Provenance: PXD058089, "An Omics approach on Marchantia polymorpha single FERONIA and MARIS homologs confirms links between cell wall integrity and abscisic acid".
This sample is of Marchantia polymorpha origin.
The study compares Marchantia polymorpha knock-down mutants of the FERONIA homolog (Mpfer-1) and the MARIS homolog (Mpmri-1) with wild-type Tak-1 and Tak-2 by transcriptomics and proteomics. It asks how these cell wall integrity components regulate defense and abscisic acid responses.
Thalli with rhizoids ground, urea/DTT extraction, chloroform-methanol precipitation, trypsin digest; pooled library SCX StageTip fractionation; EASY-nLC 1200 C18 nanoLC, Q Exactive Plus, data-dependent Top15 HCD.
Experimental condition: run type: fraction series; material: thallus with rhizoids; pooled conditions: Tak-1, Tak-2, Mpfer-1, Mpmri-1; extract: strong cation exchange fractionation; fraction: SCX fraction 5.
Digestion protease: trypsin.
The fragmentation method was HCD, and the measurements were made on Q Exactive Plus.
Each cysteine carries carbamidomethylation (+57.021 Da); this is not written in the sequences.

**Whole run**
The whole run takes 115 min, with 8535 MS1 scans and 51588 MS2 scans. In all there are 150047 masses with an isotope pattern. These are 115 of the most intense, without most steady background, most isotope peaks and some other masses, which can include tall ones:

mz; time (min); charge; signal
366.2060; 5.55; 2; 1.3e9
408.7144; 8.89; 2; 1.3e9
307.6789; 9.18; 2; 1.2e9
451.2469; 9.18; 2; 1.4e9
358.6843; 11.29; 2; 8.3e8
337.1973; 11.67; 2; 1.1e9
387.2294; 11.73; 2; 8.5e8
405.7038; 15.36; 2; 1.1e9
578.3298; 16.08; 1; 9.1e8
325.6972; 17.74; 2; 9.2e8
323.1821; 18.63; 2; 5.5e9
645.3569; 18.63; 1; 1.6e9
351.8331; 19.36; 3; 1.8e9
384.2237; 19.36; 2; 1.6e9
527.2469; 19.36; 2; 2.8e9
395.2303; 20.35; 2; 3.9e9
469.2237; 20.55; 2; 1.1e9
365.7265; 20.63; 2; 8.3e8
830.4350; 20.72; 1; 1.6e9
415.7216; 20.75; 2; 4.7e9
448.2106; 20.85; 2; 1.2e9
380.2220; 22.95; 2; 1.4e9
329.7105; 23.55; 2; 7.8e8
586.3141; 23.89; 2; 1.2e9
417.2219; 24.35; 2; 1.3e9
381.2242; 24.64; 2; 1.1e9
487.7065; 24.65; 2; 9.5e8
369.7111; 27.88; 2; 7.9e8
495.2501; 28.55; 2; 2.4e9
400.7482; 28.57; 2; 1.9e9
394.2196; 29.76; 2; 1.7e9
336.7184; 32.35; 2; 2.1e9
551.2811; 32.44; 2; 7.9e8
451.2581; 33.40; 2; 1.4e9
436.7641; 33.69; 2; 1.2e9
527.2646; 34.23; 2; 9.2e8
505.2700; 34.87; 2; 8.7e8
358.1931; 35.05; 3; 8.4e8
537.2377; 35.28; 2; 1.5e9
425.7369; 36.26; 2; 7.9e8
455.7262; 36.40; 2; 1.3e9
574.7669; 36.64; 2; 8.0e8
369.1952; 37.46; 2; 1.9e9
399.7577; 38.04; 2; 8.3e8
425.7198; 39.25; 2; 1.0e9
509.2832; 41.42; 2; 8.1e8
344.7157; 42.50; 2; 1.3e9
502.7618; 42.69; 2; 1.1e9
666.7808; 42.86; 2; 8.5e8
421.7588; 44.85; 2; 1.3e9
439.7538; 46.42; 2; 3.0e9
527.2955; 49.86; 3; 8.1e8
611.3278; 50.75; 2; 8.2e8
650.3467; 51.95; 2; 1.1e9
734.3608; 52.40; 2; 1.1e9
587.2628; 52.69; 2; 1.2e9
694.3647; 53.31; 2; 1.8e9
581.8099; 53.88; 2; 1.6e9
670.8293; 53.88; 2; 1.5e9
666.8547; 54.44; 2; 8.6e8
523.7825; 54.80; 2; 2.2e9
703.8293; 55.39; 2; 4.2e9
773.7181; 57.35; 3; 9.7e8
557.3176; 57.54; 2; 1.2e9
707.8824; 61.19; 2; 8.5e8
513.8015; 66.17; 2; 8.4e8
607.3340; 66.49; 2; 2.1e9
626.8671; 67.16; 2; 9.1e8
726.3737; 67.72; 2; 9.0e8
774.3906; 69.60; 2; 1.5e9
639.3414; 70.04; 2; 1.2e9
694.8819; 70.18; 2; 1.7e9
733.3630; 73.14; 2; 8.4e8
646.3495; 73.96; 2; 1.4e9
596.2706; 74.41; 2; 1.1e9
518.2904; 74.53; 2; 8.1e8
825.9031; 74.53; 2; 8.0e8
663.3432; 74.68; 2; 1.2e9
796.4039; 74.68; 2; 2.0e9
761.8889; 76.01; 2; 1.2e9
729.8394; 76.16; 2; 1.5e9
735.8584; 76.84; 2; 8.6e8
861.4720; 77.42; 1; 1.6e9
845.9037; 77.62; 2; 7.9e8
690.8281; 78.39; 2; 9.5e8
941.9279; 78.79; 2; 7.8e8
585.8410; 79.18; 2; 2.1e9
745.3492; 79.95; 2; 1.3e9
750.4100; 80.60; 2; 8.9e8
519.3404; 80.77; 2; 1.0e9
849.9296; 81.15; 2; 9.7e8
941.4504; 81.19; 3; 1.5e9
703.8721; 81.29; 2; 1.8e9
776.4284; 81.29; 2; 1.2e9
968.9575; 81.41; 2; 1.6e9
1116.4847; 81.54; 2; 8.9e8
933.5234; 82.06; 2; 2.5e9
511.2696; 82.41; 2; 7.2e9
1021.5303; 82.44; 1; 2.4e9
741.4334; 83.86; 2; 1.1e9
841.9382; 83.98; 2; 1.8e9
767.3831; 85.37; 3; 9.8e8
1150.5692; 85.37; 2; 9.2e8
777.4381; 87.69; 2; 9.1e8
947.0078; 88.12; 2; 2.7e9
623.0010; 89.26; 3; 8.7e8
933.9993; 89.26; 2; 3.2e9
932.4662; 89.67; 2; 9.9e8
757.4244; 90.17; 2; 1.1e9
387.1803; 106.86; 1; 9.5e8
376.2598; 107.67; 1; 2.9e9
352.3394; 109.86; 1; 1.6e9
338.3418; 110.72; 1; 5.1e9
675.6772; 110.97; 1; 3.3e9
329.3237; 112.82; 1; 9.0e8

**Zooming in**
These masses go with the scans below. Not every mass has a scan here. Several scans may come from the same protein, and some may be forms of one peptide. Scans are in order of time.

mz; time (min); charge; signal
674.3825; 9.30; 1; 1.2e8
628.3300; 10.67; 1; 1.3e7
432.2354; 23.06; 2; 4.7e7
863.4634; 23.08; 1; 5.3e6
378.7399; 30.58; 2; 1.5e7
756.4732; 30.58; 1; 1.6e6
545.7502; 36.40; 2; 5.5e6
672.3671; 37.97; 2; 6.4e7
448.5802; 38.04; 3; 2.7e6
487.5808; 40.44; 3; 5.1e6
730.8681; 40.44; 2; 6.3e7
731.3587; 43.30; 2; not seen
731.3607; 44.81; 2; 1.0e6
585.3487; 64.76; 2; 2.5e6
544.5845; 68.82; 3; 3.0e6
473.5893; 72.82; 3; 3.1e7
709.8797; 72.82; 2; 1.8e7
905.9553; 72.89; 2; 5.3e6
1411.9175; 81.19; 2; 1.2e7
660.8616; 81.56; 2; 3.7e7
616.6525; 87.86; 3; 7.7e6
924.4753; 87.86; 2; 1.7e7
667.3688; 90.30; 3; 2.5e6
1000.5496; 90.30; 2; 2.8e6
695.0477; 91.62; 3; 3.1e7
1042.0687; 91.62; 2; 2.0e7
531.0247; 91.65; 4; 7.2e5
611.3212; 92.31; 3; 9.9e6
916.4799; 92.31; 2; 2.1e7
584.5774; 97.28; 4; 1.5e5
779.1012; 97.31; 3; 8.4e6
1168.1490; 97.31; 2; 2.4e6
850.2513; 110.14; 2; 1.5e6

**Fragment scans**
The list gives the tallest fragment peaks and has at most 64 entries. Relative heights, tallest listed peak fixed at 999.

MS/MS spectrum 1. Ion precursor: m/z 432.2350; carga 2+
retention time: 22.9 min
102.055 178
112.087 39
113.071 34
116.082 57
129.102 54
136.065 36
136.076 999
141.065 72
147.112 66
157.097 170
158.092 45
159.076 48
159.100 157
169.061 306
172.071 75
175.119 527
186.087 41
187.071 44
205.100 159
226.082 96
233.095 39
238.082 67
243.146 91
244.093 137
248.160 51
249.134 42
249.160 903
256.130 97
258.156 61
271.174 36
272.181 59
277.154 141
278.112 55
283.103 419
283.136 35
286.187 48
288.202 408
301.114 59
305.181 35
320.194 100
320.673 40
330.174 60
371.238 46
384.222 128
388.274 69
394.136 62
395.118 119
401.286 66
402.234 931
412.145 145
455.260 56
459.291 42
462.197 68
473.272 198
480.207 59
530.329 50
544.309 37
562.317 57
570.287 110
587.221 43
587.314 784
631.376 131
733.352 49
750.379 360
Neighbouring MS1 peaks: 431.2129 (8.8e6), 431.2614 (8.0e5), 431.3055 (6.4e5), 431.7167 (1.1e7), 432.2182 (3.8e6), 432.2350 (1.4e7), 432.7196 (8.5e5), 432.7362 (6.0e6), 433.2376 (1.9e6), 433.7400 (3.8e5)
Annotation: y1 +K 147.112, y2 +T 248.160, y3 +G 305.181, y4 +P 402.234, y5 +A 473.272, y6 +N 587.314, y7 +Y 750.379, b2 +LY 277.154, y1-18 129.102, y4-18 384.222, y5-18 455.260, y6-17 570.287, y7-17 733.352, a2 249.160, internal GT-18 141.065, internal NA-28 158.092, internal GT 159.076, internal NA 186.087, internal PGT 256.130, internal YN 278.112, immonium Y 136.076
ID: LYNAPGTK
P(correct): 99%

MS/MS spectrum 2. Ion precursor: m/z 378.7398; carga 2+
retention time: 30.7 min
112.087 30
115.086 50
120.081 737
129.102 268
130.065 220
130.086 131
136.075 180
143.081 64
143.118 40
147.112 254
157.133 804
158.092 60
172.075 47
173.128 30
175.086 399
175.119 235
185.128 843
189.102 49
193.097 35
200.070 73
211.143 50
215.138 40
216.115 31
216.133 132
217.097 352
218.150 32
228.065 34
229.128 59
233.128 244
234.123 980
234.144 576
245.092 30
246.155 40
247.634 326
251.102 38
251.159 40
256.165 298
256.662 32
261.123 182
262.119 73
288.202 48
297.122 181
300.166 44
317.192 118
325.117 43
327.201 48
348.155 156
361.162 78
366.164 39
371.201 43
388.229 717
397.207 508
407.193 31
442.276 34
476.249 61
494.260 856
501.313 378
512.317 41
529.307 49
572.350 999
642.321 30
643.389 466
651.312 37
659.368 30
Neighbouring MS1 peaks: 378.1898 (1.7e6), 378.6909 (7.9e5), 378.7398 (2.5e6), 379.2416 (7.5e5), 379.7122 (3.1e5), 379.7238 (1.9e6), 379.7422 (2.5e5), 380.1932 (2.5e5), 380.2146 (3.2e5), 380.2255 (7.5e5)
Annotation: y1 +R 175.119, y2 +A 246.155, y3 +A 317.192, y4 +A 388.229, y5 +I 501.313, y5^2 251.159, y6 +A 572.350, y7 +A 643.389, b2 +LA 185.128, b3 +A 256.165, y1-17 158.092, y2-17 229.128, y3-17 300.166, y4-17 371.201, a2 157.133, internal AAIA 327.201, immonium R-17 112.087
ID: LAAIAAAR
P(correct): 99%

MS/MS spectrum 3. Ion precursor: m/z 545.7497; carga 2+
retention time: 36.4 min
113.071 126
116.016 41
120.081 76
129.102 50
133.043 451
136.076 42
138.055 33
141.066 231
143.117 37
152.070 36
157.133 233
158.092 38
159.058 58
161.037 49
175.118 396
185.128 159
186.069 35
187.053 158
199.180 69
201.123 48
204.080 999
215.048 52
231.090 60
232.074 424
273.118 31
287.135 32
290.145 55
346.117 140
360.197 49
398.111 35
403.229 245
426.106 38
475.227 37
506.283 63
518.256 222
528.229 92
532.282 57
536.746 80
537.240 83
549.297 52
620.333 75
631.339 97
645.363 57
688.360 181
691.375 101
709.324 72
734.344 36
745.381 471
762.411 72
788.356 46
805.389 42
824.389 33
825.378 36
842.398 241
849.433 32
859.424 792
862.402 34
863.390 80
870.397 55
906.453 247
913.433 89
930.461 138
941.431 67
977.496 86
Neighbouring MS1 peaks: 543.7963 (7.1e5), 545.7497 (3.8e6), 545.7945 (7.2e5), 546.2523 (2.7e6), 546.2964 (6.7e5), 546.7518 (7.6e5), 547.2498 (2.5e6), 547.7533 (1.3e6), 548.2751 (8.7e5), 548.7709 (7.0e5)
Annotation: y1 +R 175.118, y2 +D 290.145, y3 +L 403.229, y4 +D 518.256, y5 +L 631.339, y6 +G 688.360, y7 +G 745.381, y8 +N 859.424, y9 +A 930.461, b2 +CA 232.074, b3 +N 346.117, y1-17 158.092, y2-17 273.118, y8-17 842.398, y9-17 913.433, a1 133.043, a2 204.080, parent-18^2 536.746, parent-17^2 537.240
ID: CANGGLDLDR
P(correct): 99%

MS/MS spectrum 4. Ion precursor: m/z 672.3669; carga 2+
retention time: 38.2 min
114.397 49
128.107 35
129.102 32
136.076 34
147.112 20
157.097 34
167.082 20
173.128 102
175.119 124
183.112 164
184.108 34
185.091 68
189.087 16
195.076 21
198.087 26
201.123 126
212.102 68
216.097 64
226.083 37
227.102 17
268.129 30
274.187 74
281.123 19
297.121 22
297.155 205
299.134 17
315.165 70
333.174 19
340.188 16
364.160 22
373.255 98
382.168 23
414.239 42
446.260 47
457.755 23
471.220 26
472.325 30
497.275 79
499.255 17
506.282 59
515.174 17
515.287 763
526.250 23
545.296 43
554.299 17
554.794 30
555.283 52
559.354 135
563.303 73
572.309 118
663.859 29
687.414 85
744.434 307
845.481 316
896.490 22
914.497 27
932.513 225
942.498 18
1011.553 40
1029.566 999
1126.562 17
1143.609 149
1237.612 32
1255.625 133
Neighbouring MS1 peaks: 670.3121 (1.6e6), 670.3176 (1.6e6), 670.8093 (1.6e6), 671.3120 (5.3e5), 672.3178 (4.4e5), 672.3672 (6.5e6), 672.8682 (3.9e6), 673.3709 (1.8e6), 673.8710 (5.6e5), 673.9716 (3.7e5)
Annotation: y1 +R 175.119, y2 +V 274.187, y3 +V 373.255, y4 +V 472.325, y5 +S 559.354, y6 +Q 687.414, y7 +G 744.434, y8 +T 845.481, y9 +S 932.513, y10 +P 1029.566, y10^2 515.287, y11 +N 1143.609, y11^2 572.309, b2 +VT 201.123, b3 +N 315.165, b5 +PS 499.255, y8-18^2 414.239, y9-18 914.497, y9-18^2 457.755, y10-18 1011.553, y10-18^2 506.282, y11-18^2 563.303, b2-18 183.112, b3-18 297.155, a2 173.128, parent-17^2 663.859, internal PS-28 157.097, internal PS-18 167.082, internal NP-28 184.108, internal PS 185.091, internal ST 189.087, internal TN-18 198.087, internal NP 212.102, internal TN 216.097, internal NPS-18 281.123, internal NPS 299.134, internal PSTGQ 471.220
ID: VTNPSTGQSVVVR
P(correct): 99%

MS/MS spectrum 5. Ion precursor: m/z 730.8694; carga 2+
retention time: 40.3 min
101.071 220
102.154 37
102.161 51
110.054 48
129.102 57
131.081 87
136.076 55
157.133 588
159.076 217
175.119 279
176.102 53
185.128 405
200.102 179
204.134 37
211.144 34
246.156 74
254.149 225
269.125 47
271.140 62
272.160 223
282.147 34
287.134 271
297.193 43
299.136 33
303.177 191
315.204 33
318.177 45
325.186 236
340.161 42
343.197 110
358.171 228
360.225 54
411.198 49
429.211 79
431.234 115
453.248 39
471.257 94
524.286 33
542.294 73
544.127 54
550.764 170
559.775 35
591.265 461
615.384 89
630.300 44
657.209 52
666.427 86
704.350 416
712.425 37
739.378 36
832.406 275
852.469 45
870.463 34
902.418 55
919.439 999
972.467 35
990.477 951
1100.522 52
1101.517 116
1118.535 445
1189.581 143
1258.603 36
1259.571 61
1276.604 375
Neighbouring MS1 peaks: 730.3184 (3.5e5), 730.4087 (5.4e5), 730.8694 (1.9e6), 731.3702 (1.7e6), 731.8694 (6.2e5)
Annotation: y1 +R 175.119, y2 +A 246.156, y3 +G 303.177, y4 +Q 431.234, y5 +C 591.265, y6 +I 704.350, y7 +Q 832.406, y8 +S 919.439, y9 +A 990.477, y10 +Q 1118.535, y10^2 559.775, y11 +A 1189.581, y12 +S 1276.604, b2 +AI 185.128, b3 +S 272.160, b4 +A 343.197, b5 +Q 471.257, b6 +A 542.294, b9 +SQI 870.463, y8-17 902.418, y9-18 972.467, y10-18 1100.522, y10-17 1101.517, y10-18^2 550.764, y12-18 1258.603, y12-17 1259.571, b3-18 254.149, b4-18 325.186, b5-18 453.248, b6-18 524.286, b8-18 739.378, a2 157.133, a4 315.204, internal SA-28 131.081, internal SA 159.076, internal AQ 200.102, internal SAQ-18 269.125, internal AQA 271.140, internal SAQ 287.134, internal SAQA 358.171, immonium Q 101.071
ID: AISAQASQICQGAR
P(correct): 99%

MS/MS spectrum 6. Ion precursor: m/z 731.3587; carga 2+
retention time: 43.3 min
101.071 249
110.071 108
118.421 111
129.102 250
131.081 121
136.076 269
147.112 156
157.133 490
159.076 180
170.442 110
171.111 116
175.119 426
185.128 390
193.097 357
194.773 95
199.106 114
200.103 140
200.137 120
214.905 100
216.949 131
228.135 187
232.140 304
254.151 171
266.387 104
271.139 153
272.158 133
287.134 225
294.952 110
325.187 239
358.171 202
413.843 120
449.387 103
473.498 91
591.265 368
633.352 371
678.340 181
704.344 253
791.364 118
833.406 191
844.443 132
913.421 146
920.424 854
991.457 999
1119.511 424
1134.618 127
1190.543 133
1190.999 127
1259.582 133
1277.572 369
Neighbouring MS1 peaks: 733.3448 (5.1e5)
Compared with scan 5, the neutral mass is about 0.98 Da heavier. Recurring here: scan 5's b2, b3, y1, y5 and y6. Moved by the same mass: scan 5's y8 to 920.424, y9 to 991.457, y10 to 1119.511, y11 to 1190.543, y12 to 1277.572.
Annotation: y1 +R 175.119, y5 591.265, y6 +I 704.344, y7 +Q[+0.9840] 833.406, y8 +S 920.424, y9 +A 991.457, y10 +Q 1119.511, y11 +A 1190.543, y12 +S 1277.572, b2 +AI 185.128, b3 +S 272.158, y12-18 1259.582, b3-18 254.151, b4-18 325.187, a2 157.133, internal SA-28 131.081, internal SA 159.076, internal AQ 200.103, internal AQA 271.139, internal SAQ 287.134, internal SAQA 358.171, immonium Q 101.071
ID: AISAQASQ[+0.9840]ICQGAR
P(correct): 98%

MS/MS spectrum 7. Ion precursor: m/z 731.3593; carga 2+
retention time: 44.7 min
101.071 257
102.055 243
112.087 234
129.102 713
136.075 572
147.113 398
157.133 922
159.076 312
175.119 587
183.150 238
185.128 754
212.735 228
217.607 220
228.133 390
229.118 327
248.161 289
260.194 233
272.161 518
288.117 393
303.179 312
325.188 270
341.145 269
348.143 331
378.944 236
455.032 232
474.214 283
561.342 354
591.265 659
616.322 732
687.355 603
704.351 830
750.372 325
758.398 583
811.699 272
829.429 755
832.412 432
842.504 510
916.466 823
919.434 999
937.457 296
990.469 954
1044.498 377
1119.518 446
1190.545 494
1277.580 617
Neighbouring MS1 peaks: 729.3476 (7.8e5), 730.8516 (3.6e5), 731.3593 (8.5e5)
The same precursor as scan 6. A modification may sit on another residue here, which would move the fragments between the two sites. Shared peaks include that scan's b2, b3, y1, y5, y6, y10, y11 and y12.
Annotation: y1 +R 175.119, y3 +GA 303.179, y5 +CQ 591.265, y6 +I 704.351, y7 +Q 832.412, y8 +S 919.434, y9 +A 990.469, y10 +Q[+0.9840] 1119.518, y11 +A 1190.545, y12 +S 1277.580, b2 +AI 185.128, b3 +S 272.161, b4-18 325.188, a2 157.133, internal SA 159.076, internal SAQ[+0.9840] 288.117, immonium Q 101.071, immonium R-17 112.087
ID: AISAQ[+0.9840]ASQICQGAR
P(correct): 99%

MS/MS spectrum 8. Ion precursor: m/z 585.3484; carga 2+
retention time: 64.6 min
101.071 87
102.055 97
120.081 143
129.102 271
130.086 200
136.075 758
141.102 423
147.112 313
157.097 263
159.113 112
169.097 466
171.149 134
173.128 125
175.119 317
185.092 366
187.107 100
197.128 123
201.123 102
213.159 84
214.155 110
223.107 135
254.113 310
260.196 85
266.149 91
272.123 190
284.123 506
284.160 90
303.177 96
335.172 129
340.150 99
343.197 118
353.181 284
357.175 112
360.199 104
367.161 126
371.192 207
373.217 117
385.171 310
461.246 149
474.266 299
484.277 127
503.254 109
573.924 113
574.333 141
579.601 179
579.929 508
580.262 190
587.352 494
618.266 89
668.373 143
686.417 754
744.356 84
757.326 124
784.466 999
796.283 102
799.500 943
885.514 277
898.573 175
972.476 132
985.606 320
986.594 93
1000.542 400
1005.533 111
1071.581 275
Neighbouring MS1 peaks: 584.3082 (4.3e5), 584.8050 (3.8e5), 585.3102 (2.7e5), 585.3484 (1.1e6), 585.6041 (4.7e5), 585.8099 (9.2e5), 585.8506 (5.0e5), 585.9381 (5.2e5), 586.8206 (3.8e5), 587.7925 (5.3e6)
Annotation: y1 +R 175.119, y3 +PT 373.217, y4 +T 474.266, y5 +L 587.352, y6 +V 686.417, y7 +I 799.500, y8 +V 898.573, y9 +S 985.606, b2 +SP 185.092, b3 +S 272.123, b4 +V 371.192, b5 +I 484.277, b3-18 254.113, b4-18 353.181, a2 157.097, a4 343.197, internal PSV-18 266.149, internal PSV 284.160
ID: SPSVIVLTPTR
P(correct): 99%

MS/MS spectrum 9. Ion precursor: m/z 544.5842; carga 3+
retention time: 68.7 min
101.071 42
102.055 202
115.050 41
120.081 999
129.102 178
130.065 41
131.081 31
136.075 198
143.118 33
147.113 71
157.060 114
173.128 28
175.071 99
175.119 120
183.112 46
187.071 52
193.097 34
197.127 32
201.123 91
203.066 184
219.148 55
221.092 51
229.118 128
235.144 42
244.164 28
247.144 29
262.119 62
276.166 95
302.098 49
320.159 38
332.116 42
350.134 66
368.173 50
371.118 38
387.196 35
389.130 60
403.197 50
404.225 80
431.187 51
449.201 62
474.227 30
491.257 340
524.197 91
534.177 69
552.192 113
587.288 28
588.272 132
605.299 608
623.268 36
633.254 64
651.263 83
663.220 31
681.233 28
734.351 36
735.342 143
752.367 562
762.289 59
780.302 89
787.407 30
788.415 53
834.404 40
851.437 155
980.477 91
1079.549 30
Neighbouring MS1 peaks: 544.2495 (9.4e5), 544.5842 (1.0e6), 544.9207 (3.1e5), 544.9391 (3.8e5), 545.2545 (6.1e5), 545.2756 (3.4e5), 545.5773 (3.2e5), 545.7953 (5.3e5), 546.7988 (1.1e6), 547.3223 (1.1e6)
Annotation: y1 +R 175.119, y2 +T 276.166, y3 +Q 404.225, y4 +S 491.257, y5 +N 605.299, y6 +F 752.367, y7 +V 851.437, y8 +E 980.477, y9 +V 1079.549, b2 +SD 203.066, b4 +EG 389.130, b5 +Y 552.192, b6 +V 651.263, b7 +E 780.302, y3-17 387.196, y4-17 474.227, y5-18 587.288, y5-17 588.272, y6-18 734.351, y6-17 735.342, y6-17^2 368.173, y7-17 834.404, b4-18 371.118, b5-18 534.177, b6-18 633.254, b7-18 762.289, a2 175.071, a5 524.197, a6 623.268, internal EG 187.071, internal GY-28 193.097, internal VE-28 201.123, internal VF-28 219.148, internal GY 221.092, internal VE 229.118, internal VF 247.144, internal FN 262.119, internal DEG 302.098, internal GYV 320.159, internal EGY 350.134, internal NSQT 431.187, internal EGYV 449.201, immonium Q 101.071, immonium E 102.055, immonium F 120.081, immonium Y 136.075
ID: SDEGYVEVFNSQTR selected as M+1
P(correct): 99%

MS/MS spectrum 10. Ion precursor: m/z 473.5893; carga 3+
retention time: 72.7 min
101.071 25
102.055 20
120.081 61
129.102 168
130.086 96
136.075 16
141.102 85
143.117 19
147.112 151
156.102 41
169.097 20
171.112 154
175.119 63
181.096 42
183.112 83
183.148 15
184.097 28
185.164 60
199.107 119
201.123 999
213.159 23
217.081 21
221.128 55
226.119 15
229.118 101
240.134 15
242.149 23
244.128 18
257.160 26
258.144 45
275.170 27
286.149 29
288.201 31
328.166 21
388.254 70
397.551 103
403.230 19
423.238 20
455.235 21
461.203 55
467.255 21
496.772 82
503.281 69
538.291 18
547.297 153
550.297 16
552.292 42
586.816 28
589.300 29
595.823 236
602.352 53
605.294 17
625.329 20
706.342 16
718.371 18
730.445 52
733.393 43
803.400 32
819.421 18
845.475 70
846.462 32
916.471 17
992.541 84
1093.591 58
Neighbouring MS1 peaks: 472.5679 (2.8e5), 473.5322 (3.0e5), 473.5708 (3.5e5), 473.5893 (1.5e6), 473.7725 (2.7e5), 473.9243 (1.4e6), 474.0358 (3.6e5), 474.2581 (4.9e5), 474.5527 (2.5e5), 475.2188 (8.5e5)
Annotation: y1 +K 147.112, y2 +Q 275.170, y3 +L 388.254, y4 +D 503.281, y5 +V 602.352, y6 +K 730.445, y7 +D 845.475, y7^2 423.238, y8 +F 992.541, y8^2 496.772, y9 +T 1093.591, y9^2 547.297, y10^2 +P 595.823, y10^3 397.551, b2 +DL 229.118, b8 916.471, y1-18 129.102, y1-17 130.086, y2-18 257.160, y2-17 258.144, y9-18^2 538.291, y10-18^2 586.816, a2 201.123, internal PT-28 171.112, internal PT-18 181.096, internal PT 199.107, internal LQ 242.149, internal DK 244.128, internal PTFD 461.203, internal PTFDK 589.300, immonium Q 101.071, immonium F 120.081
ID: DLPTFDKVDLQK
P(correct): 99%

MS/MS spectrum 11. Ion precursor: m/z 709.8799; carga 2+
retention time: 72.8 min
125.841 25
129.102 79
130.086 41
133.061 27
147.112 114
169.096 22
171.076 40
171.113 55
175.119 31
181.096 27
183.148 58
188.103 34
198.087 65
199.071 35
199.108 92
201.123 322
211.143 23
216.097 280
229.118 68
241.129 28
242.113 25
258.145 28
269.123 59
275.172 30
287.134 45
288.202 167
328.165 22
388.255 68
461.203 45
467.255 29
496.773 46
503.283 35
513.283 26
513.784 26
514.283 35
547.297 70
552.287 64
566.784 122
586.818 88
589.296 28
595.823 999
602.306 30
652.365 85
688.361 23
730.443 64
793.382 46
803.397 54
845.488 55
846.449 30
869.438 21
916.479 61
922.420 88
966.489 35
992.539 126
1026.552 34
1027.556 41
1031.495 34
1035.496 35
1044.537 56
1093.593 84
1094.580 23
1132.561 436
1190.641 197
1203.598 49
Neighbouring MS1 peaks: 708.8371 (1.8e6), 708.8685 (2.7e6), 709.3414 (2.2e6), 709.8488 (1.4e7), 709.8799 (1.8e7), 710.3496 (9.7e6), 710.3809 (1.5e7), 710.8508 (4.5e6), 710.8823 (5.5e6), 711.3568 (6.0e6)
The same neutral mass as scan 10, in a different charge state and at about the same time. Recurring here: scan 10's y3, y4, y6, y8, y8^2, y9, y9^2 and y10^2.
Annotation: y1 +K 147.112, y2 +Q 275.172, y3 +L 388.255, y4 +D 503.283, y6 +KV 730.443, y8 +FD 992.539, y8^2 496.773, y9 +T 1093.593, y9^2 547.297, y10 +P 1190.641, y10^2 595.823, y11^2 +L 652.365, b2 +DL 229.118, b8 916.479, b9 +D 1031.495, y1-18 129.102, y1-17 130.086, y2-17 258.145, y10-18^2 586.818, a2 201.123, internal PT-28 171.113, internal PT-18 181.096, internal LP-28 183.148, internal PT 199.108, internal LP 211.143, internal PTFD 461.203, internal PTFDK 589.296, internal PTFDKV 688.361
ID: DLPTFDKVDLQK
P(correct): 99%

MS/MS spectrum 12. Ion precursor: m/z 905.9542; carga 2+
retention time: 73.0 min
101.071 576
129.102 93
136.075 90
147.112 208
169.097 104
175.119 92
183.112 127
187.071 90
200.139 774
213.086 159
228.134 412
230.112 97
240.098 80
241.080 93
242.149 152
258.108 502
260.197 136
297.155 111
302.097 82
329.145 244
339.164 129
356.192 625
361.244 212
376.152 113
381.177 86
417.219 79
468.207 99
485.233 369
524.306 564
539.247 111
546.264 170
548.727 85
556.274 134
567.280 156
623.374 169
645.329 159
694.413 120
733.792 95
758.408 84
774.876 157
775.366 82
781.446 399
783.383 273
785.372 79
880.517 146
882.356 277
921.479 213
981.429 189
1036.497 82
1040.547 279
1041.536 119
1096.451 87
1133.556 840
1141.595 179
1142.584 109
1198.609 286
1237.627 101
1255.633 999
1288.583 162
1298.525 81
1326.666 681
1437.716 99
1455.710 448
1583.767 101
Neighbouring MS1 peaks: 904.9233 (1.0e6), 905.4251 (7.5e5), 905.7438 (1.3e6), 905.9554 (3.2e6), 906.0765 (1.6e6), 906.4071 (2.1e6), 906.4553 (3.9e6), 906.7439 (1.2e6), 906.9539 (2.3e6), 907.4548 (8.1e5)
Annotation: y1 +K 147.112, y2 +L 260.197, y3 +T 361.244, y4 +Y 524.306, y5 +V 623.374, y6 +A 694.413, y7 +S 781.446, y8 +V 880.517, y9 +C 1040.547, y10 +T 1141.595, y11 +G 1198.609, y12 +G 1255.633, y13 +A 1326.666, y14 +E 1455.710, y15 +Q 1583.767, b2 +NL 228.134, b3 +Q 356.192, b4 +E 485.233, b5 +A 556.274, y1-18 129.102, y12-18 1237.627, y15-18^2 783.383, b3-17 339.164, b4-17 468.207, b5-17 539.247, a2 200.139, internal QE-28 230.112, internal QE-18 240.098, internal LQ 242.149, internal QE 258.108, internal QEA 329.145, immonium Q 101.071, immonium Y 136.075
ID: NLQEAGGTCVSAVYTLK
P(correct): 99%

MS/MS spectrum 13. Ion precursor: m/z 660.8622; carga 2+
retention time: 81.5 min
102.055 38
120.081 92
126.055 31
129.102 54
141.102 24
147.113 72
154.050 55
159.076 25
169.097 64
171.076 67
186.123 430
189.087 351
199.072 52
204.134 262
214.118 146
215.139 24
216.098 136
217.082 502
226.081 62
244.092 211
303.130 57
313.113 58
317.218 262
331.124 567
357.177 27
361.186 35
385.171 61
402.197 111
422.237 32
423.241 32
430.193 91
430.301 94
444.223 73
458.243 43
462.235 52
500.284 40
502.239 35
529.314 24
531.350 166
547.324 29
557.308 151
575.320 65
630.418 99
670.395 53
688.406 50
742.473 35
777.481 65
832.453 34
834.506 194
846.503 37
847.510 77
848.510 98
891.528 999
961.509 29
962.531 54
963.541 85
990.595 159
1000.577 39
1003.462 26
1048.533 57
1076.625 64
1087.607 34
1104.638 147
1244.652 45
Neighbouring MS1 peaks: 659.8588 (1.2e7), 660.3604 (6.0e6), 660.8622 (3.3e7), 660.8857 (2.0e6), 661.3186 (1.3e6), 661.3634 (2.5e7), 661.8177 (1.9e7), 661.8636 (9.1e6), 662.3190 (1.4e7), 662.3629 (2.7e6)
Annotation: y1 +K 147.113, y2 +G 204.134, y3 +L 317.218, y4 +I 430.301, y5 +T 531.350, y6 +V 630.418, y7 +F 777.481, y8 +G 834.506, y9 +G 891.528, y10 +V 990.595, y11 +N 1104.638, b2 +SE 217.082, b3 +N 331.124, b4 +V 430.193, y1-18 129.102, y2-18 186.123, y11-17 1087.607, b2-18 199.072, b3-18 313.113, a2 189.087, a3 303.130, a4 402.197, internal NV 214.118, internal TI 215.139, internal EN-28 216.098, internal EN-18 226.081, internal EN 244.092, internal VGGF 361.186, immonium E 102.055, immonium F 120.081
ID: SENVGGFVTILGK
P(correct): 99%

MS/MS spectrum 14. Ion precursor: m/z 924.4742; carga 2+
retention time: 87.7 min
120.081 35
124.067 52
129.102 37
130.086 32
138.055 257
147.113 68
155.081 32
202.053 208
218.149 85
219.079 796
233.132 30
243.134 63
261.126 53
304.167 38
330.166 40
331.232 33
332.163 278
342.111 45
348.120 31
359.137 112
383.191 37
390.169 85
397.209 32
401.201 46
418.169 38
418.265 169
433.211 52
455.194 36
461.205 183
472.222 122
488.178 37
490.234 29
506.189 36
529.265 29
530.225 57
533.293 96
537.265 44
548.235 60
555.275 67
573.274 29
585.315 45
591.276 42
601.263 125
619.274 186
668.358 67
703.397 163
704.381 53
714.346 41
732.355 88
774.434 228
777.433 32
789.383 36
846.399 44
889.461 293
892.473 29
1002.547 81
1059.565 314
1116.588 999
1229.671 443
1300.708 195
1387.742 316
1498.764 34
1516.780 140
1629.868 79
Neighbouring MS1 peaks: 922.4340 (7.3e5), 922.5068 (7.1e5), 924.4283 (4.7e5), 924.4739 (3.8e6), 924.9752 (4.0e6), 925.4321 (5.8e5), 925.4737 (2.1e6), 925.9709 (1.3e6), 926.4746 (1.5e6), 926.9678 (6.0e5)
Annotation: y1 +K 147.113, y2 +A 218.149, y3 +L 331.232, y4 +S 418.265, y5 +D 533.293, y7 +GL 703.397, y8 +A 774.434, y9 +D 889.461, y10 +I 1002.547, y11 +G 1059.565, y12 +G 1116.588, y13 +L 1229.671, y14 +A 1300.708, y15 +S 1387.742, y16 +E 1516.780, y17 +I 1629.868, b2 +AM[+15.9949] 219.079, b3 +I 332.163, b4 +E 461.205, b5 +S 548.235, b6 +A 619.274, b7 +L 732.355, b8 +G 789.383, b9 +G 846.399, y1-18 129.102, y1-17 130.086, y16-18 1498.764, b2-64 155.081, b4-64 397.209, b5-18 530.225, b6-64 555.275, b6-18 601.263, b7-64 668.358, b7-18 714.346, a3 304.167, a4 433.211, a6 591.276, parent-64^2 892.473, internal M[+15.9949]I-28 233.132, internal IE 243.134, internal M[+15.9949]I 261.126, internal IES 330.166, internal M[+15.9949]IE 390.169, internal IESA 401.201
ID: AM[+15.9949]IESALGGIDAGLDSLAK
P(correct): 99%

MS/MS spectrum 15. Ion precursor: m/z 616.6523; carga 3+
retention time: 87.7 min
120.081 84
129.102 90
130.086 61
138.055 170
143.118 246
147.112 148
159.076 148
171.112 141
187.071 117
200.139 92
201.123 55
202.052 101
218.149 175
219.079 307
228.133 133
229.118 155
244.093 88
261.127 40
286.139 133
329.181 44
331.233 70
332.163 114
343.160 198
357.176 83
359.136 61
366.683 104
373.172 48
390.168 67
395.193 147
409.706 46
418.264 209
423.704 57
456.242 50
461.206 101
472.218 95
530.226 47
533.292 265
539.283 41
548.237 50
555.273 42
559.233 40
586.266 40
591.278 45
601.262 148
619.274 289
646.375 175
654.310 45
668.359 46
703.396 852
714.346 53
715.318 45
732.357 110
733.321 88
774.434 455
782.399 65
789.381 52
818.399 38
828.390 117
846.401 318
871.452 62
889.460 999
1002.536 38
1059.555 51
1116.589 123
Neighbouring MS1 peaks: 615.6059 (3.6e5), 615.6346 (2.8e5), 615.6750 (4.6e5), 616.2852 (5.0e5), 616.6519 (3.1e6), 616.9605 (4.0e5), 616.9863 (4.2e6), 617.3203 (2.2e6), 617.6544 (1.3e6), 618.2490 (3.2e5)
Same neutral mass as scan 14, in a different charge state and at about the same time. The peaks in common include scan 14's y4, y5, y7, y8, y9, y10, y11 and y12.
Annotation: y1 +K 147.112, y2 +A 218.149, y3 +L 331.233, y4 +S 418.264, y5 +D 533.292, y6 +L 646.375, y7 +G 703.396, y8 +A 774.434, y9 +D 889.460, y10 +I 1002.536, y11 +G 1059.555, y12 +G 1116.589, b2 +AM[+15.9949] 219.079, b3 +I 332.163, b4 +E 461.206, b5 +S 548.237, b6 +A 619.274, b7 +L 732.357, b8 +G 789.381, b9 +G 846.401, y1-18 129.102, y1-17 130.086, y2-18 200.139, y2-17 201.123, y9-18 871.452, b5-18 530.226, b6-64 555.273, b6-18 601.262, b7-64 668.359, b7-18 714.346, b9-64 782.399, b9-18 828.390, a6 591.278, internal LG-28 143.118, internal SA 159.076, internal LG 171.112, internal DA 187.071, internal LGG 228.133, internal ID 229.118, internal DAG 244.093, internal M[+15.9949]I 261.127, internal GID 286.139, internal SALG 329.181, internal GGID 343.160, internal GIDA 357.176, internal GLDS 373.172, internal M[+15.9949]IE 390.168
ID: AM[+15.9949]IESALGGIDAGLDSLAK
P(correct): 99%

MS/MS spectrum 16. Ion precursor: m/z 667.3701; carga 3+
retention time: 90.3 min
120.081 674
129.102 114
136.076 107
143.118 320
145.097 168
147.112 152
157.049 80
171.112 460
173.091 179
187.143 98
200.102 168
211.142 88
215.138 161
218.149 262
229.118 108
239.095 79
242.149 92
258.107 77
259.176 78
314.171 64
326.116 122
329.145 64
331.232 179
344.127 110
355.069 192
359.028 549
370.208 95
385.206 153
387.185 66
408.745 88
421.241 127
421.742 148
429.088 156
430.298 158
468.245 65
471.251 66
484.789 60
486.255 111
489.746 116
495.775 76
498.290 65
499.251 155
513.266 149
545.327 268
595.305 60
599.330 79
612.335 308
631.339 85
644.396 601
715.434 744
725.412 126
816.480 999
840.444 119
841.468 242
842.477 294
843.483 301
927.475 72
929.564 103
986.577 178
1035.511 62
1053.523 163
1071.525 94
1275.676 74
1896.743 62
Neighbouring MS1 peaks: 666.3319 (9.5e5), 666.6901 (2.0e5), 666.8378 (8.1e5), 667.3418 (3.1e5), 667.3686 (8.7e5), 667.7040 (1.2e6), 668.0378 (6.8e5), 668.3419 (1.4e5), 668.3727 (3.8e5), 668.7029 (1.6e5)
Annotation: y1 +K 147.112, y2 +A 218.149, y3 +I 331.232, y4 +V 430.298, y5 +D 545.327, y6 +V 644.396, y7 +A 715.434, y8 +T 816.480, y8^2 408.745, y9 +L 929.564, y10 +G 986.577, y13 +DSS 1275.676, b2 +VA 171.112, b3 +A 242.149, b4 +Q 370.208, b5 +E 499.251, b6 +L 612.335, b7 +L 725.412, b8 +D 840.444, b9 +S 927.475, b11 +SG 1071.525, y1-18 129.102, y10-18^2 484.789, b6-17 595.305, b11-18 1053.523, a2 143.118, a5 471.251, internal TA-28 145.097, internal TA 173.091, internal LT-28 187.143, internal AQ 200.102, internal LT 215.138, internal LD 229.118, internal QE 258.107, internal VDV 314.171, internal AQE 329.145, internal AVDV 385.206, internal TAVD 387.185
ID: VAAQELLDSSGLTAVDVIAK
P(correct): 99%

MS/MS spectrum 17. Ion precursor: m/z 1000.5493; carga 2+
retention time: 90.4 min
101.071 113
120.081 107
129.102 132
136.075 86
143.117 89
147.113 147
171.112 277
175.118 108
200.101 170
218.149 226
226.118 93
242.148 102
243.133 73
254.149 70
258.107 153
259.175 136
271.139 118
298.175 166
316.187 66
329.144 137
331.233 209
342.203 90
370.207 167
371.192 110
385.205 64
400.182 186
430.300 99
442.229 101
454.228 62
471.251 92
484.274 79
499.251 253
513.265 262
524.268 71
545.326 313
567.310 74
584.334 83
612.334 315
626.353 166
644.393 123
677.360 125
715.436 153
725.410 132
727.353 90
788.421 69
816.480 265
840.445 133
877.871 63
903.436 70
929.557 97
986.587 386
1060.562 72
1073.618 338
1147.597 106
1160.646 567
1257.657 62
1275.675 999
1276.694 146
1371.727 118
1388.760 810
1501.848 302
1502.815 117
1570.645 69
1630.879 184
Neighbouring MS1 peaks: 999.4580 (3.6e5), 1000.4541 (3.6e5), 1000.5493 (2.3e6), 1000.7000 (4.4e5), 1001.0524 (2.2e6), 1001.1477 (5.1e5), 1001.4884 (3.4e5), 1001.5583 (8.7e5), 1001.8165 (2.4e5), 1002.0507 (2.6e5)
The same neutral mass as scan 16, at another charge and at about the same time. Shared peaks include that scan's y4, y5, y6, y7, y8, y9, y10 and y13.
Annotation: y1 +K 147.113, y2 +A 218.149, y3 +I 331.233, y4 +V 430.300, y5 +D 545.326, y6 +V 644.393, y7 +A 715.436, y8 +T 816.480, y9 +L 929.557, y10 +G 986.587, y11 +S 1073.618, y12 +S 1160.646, y13 +D 1275.675, y14 +L 1388.760, y15 +L 1501.848, y16 +E 1630.879, b2 +VA 171.112, b3 +A 242.148, b4 +Q 370.207, b5 +E 499.251, b6 +L 612.334, b7 +L 725.410, b8 +D 840.445, y1-18 129.102, y13-18 1257.657, y14-17 1371.727, a2 143.117, a5 471.251, a6 584.334, internal AQ 200.101, internal EL 243.133, internal QE 258.107, internal AAQ 271.139, internal AQE 329.144, internal LLD 342.203, internal QEL 371.192, internal AVDV 385.205, internal AAQE 400.182, internal AQEL 442.229, internal QELL 484.274, immonium Q 101.071
ID: VAAQELLDSSGLTAVDVIAK
P(correct): 99%

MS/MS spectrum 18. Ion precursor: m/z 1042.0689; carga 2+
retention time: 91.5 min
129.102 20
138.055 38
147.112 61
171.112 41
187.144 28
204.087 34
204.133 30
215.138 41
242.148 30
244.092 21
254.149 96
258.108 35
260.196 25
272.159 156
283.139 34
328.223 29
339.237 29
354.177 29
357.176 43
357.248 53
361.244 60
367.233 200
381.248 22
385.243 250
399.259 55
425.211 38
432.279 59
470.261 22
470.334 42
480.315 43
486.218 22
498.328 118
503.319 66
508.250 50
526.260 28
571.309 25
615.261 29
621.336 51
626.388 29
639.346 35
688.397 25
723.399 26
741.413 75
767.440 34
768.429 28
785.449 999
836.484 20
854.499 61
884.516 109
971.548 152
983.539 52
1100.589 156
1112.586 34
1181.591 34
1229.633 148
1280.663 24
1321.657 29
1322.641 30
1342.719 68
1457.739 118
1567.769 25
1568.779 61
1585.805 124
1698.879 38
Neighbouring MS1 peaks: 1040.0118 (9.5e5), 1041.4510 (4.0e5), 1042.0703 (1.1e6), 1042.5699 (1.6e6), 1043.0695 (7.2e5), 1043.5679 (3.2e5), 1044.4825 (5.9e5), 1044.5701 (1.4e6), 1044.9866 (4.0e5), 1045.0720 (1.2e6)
Annotation: y1 +K 147.112, y2 +I 260.196, y3 +T 361.244, y4 +A 432.279, y5 +A 503.319, y7 +GQ 688.397, y8 +P 785.449, y9 +V 884.516, y10 +S 971.548, y11 +E 1100.589, y12 +E 1229.633, y13 +L 1342.719, y14 +D 1457.739, y15 +Q 1585.805, y16 +I 1698.879, b2 +AV 171.112, b3 +T 272.159, b4 +L 385.243, b5 +I 498.328, b6 +Q 626.388, b7 +D 741.413, b8 +L 854.499, b9 +E 983.539, b10 +E 1112.586, y1-18 129.102, y8-18 767.440, y8-17 768.429, y15-17 1568.779, b3-18 254.149, b4-18 367.233, b5-18 480.315, b7-18 723.399, b8-18 836.484, b11-18 1181.591, b12-18 1280.663, a4 357.248, a5 470.334, internal TL-28 187.144, internal TL 215.138, internal IQ 242.148, internal QD 244.092, internal PGQ 283.139, internal TLI 328.223, internal PGQA 354.177, internal IQD 357.176, internal PGQAA 425.211, internal LIQD 470.261, internal QDLE 486.218, internal PGQAAT 526.260
ID: AVTLIQDLEESVPGQAATIK
P(correct): 99%

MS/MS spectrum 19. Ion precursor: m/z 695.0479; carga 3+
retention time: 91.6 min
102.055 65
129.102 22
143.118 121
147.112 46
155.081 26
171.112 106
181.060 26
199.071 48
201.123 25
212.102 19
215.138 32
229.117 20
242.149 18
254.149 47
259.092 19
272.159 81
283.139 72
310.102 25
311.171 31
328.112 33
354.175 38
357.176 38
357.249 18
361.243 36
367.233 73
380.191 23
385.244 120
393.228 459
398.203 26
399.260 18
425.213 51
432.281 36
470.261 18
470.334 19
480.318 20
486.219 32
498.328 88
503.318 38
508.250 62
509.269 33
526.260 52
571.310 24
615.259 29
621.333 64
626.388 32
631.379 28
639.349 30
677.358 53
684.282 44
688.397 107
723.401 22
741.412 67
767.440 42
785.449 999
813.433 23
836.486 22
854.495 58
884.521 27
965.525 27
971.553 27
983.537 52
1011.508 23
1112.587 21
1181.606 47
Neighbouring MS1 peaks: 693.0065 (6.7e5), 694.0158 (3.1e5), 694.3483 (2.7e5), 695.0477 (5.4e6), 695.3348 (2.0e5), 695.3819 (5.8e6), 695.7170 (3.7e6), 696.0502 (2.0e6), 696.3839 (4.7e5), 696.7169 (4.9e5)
Same neutral mass as scan 18, at another charge and at about the same time. Recurring here: scan 18's y1, y3, y4, y5, y7, y8, y9 and y10.
Annotation: y1 +K 147.112, y3 +TI 361.243, y4 +A 432.281, y5 +A 503.318, y6 +Q 631.379, y7 +G 688.397, y8 +P 785.449, y8^2 393.228, y9 +V 884.521, y10 +S 971.553, b2 +AV 171.112, b3 +T 272.159, b4 +L 385.244, b5 +I 498.328, b6 +Q 626.388, b7 +D 741.412, b8 +L 854.495, b9 +E 983.537, b10 +E 1112.587, y1-18 129.102, y8-18 767.440, b3-18 254.149, b4-18 367.233, b5-18 480.318, b7-18 723.401, b8-18 836.486, b9-18 965.525, b11-18 1181.606, a2 143.118, a4 357.249, a5 470.334, internal PG 155.081, internal VT 201.123, internal TL 215.138, internal DL 229.117, internal IQ 242.149, internal EE 259.092, internal PGQ 283.139, internal PGQA 354.175, internal IQD 357.176, internal PGQAA 425.213, internal LIQD 470.261, internal QDLE 486.219, internal PGQAAT 526.260, immonium E 102.055
ID: AVTLIQDLEESVPGQAATIK
P(correct): 99%

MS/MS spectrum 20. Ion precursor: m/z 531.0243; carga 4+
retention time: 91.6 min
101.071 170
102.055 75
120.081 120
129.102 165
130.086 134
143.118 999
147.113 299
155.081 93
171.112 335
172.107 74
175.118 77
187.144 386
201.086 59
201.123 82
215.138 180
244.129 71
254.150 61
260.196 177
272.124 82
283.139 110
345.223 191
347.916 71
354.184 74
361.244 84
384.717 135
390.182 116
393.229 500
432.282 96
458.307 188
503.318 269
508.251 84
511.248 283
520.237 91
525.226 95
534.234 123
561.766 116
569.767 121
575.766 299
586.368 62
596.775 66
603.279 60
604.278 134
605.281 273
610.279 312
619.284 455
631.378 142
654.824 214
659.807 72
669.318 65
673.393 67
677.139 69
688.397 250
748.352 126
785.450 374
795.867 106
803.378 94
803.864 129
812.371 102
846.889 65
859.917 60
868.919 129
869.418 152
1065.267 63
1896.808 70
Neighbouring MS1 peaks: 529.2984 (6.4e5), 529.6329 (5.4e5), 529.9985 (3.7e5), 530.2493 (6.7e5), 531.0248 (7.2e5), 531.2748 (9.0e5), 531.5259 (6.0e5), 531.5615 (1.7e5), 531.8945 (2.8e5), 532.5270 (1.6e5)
Compared with scan 18, this peptide measures about 37.94 Da heavier. The peaks in common include scan 18's b2, y1, y2, y3, y4, y5, y7 and y8.
Annotation: y1 +K 147.113, y2 +I 260.196, y3 +T 361.244, y4 +A 432.282, y5 +A 503.318, y6 +Q 631.378, y7 +G 688.397, y8 +P 785.450, y8^2 393.229, y11^2 +E[+37.9469]SV 569.767, y14^2 +DLE 748.352, y15^2 +Q 812.371, y16^2 +I 868.919, b2 +AV 171.112, y1-18 129.102, y1-17 130.086, y8-17^2 384.717, y15-18^2 803.378, y15-17^2 803.864, y16-18^2 859.917, b3-18 254.150, a2 143.118, internal PG 155.081, internal TL-28 187.144, internal VT 201.123, internal TL 215.138, internal AAT 244.129, internal PGQ 283.139, immonium Q 101.071, immonium E 102.055, y16^2 isotope 869.418
ID: AVTLIQDLEESVPGQAATIK with a calcium ion in place of two protons (+37.947 Da) (unlocalised)
P(correct): 90%

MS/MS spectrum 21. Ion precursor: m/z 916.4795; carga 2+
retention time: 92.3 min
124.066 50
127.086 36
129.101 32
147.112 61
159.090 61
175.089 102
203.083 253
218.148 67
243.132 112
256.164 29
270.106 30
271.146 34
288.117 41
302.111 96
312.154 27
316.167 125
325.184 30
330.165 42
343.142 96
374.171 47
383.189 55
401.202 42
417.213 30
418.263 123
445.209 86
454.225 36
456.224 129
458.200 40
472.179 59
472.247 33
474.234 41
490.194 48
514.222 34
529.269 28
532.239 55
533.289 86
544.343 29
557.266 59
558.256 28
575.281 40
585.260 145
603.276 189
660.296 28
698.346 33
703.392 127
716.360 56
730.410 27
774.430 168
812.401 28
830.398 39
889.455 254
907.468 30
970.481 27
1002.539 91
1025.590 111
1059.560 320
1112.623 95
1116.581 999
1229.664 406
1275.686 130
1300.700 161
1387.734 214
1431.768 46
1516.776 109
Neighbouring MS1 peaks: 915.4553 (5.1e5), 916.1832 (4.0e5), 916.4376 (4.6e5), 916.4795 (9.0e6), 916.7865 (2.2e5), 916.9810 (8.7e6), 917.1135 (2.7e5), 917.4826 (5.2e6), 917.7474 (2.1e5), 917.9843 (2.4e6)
Against scan 14, this peptide measures about 15.99 Da lighter. Recurring here: that scan's y9, y10, y11, y12, y13, y14, y15 and y16. Moved by the same mass: scan 14's b2 to 203.083, b3 to 316.167, b4 to 445.209, b5 to 532.239, b6 to 603.276.
Annotation: y1 +K 147.112, y2 +A 218.148, y4 +SL 418.263, y5 +D 533.289, y7 +GL 703.392, y8 +A 774.430, y9 +D 889.455, y10 +I 1002.539, y11 +G 1059.560, y12 +G 1116.581, y13 +L 1229.664, y14 +A 1300.700, y15 +S 1387.734, y16 +E 1516.776, b2 +AM 203.083, b3 +I 316.167, b4 +E 445.209, b5 +S 532.239, b6 +A 603.276, b7 +L 716.360, b9 +GG 830.398, y1-18 129.101, b6-18 585.260, b7-18 698.346, a2 175.089, a4 417.213, a6 575.281, parent-18^2 907.468, internal IE 243.132, internal ESA-18 270.106, internal ESA 288.117, internal IES-18 312.154, internal IES 330.165, internal MIE 374.171, internal IESA 401.202
ID: AMIESALGGIDAGLDSLAK
P(correct): 99%

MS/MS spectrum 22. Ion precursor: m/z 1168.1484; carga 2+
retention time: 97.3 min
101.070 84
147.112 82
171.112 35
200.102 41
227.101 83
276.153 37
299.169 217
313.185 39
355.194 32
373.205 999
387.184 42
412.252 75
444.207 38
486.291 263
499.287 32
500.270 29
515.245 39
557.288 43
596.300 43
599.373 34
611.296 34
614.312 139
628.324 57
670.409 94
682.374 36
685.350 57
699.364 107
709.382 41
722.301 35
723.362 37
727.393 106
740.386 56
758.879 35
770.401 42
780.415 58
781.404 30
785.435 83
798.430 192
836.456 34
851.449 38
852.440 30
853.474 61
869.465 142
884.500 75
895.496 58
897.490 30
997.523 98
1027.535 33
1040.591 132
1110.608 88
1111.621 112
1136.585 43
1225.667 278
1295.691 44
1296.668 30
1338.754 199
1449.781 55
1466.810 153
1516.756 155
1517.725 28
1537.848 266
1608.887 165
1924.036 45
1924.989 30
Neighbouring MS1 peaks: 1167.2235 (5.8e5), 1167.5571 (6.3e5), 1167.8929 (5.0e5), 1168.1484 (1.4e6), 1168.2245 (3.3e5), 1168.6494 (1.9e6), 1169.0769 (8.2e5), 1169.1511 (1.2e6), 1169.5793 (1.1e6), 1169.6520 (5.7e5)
Annotation: y1 +K 147.112, y2 +E 276.153, y3 +P 373.205, y4 +I 486.291, y5 +I 599.373, y6 +A 670.409, y7 +D 785.435, y8 +V 884.500, y10 +GV 1040.591, y11 +A 1111.621, y12 +N 1225.667, y13 +I 1338.754, y14 +Q 1466.810, y15 +A 1537.848, y16 +A 1608.887, y19 +SDL 1924.036, b2 +VA 171.112, b3 +Q 299.169, b4 +L 412.252, b5 +S 499.287, b6 +D 614.312, b7 +L 727.393, b8 +A 798.430, b9 +A 869.465, b10 +Q 997.523, b11 +I 1110.608, b13 +NA 1295.691, y3-18 355.194, y14-17 1449.781, b6-18 596.300, b7-18 709.382, b8-18 780.415, b8-17 781.404, b9-18 851.449, b9-17 852.440, internal AQ 200.102, internal PE 227.101, internal AQL 313.185, internal SDLA 387.184, internal QLSD 444.207, immonium Q 101.070
ID: VAQLSDLAAQINAGVVDAIIPEK
P(correct): 99%

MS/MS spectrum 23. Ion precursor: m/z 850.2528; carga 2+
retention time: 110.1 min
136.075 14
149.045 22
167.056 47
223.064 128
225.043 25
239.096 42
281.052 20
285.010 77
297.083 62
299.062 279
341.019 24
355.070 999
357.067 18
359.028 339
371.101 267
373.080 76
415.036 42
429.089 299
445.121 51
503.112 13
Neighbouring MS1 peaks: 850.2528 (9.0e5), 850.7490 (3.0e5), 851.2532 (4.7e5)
Annotation: none
ID: no peptide assigned

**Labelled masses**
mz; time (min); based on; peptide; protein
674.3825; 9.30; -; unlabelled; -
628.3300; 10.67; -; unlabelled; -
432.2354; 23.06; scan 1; LYNAPGTK; Uncharacterized protein (A0A176WL31)
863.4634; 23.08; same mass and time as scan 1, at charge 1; LYNAPGTK; Uncharacterized protein (A0A176WL31)
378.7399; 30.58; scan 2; LAAIAAAR; Uncharacterized protein (A0A176WL31)
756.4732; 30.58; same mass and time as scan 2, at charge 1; LAAIAAAR; Uncharacterized protein (A0A176WL31)
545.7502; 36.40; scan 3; CANGGLDLDR; Barwin domain-containing protein (A0A176WJW5)
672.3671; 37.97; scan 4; VTNPSTGQSVVVR; Barwin domain-containing protein (A0A176WJW5)
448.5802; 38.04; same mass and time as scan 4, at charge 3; VTNPSTGQSVVVR; Barwin domain-containing protein (A0A176WJW5)
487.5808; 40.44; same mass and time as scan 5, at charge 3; AISAQASQICQGAR; Uncharacterized protein (A0A176WL31)
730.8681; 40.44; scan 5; AISAQASQICQGAR; Uncharacterized protein (A0A176WL31)
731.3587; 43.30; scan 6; AISAQASQ[+0.9840]ICQGAR; Uncharacterized protein (A0A176WL31)
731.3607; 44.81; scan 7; AISAQ[+0.9840]ASQICQGAR; Uncharacterized protein (A0A176WL31)
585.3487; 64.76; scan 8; SPSVIVLTPTR; RNA helicase (A0A176WBH0)
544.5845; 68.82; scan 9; SDEGYVEVFNSQTR selected as M+1; Uncharacterized protein (A0A176WL31)
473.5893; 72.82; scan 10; DLPTFDKVDLQK; Uncharacterized protein (A0A176WL31)
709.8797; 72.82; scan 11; DLPTFDKVDLQK; Uncharacterized protein (A0A176WL31)
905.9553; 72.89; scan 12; NLQEAGGTCVSAVYTLK; Uncharacterized protein (A0A176WL31)
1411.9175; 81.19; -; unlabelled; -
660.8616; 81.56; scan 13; SENVGGFVTILGK; Uncharacterized protein (A0A176WL31)
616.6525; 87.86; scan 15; AM[+15.9949]IESALGGIDAGLDSLAK; Uncharacterized protein (A0A176WL31)
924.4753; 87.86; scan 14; AM[+15.9949]IESALGGIDAGLDSLAK; Uncharacterized protein (A0A176WL31)
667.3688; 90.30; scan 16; VAAQELLDSSGLTAVDVIAK; RNA helicase (A0A176WBH0)
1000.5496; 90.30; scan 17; VAAQELLDSSGLTAVDVIAK; RNA helicase (A0A176WBH0)
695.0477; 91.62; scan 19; AVTLIQDLEESVPGQAATIK; Uncharacterized protein (A0A176WL31)
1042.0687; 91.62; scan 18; AVTLIQDLEESVPGQAATIK; Uncharacterized protein (A0A176WL31)
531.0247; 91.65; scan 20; AVTLIQDLEESVPGQAATIK, carrying a calcium ion in place of two protons (+37.947 Da) at an undetermined site; Uncharacterized protein (A0A176WL31)
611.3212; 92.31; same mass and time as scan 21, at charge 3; AMIESALGGIDAGLDSLAK; Uncharacterized protein (A0A176WL31)
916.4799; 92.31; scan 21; AMIESALGGIDAGLDSLAK; Uncharacterized protein (A0A176WL31)
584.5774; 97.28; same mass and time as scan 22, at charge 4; VAQLSDLAAQINAGVVDAIIPEK; Uncharacterized protein (A0A176WL31)
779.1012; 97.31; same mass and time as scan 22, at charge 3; VAQLSDLAAQINAGVVDAIIPEK; Uncharacterized protein (A0A176WL31)
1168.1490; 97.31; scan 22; VAQLSDLAAQINAGVVDAIIPEK; Uncharacterized protein (A0A176WL31)
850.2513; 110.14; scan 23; unlabelled; -

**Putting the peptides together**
- Scans 1, 2, 5, 6, 7, 9, 10, 11, 12, 13, 14, 15, 18, 19, 20, 21 and 22: 10 peptides of Uncharacterized protein (AXG93_3037s1000, A0A176WL31). These scans cover residues 44-55, 71-101, 113-126, 167-185, 208-238, 248-255, 264-283 and 301-313 of its 456 residues.
- Scans 3 and 4: 2 peptides of Barwin domain-containing protein (AXG93_673s1200, A0A176WJW5). These scans cover residues 88-100 and 105-114 of its 141 residues.
- Scans 8, 16 and 17: 2 peptides of RNA helicase (AXG93_2121s1020, A0A176WBH0). These scans cover residues 184-194 and 517-536 of its 679 residues.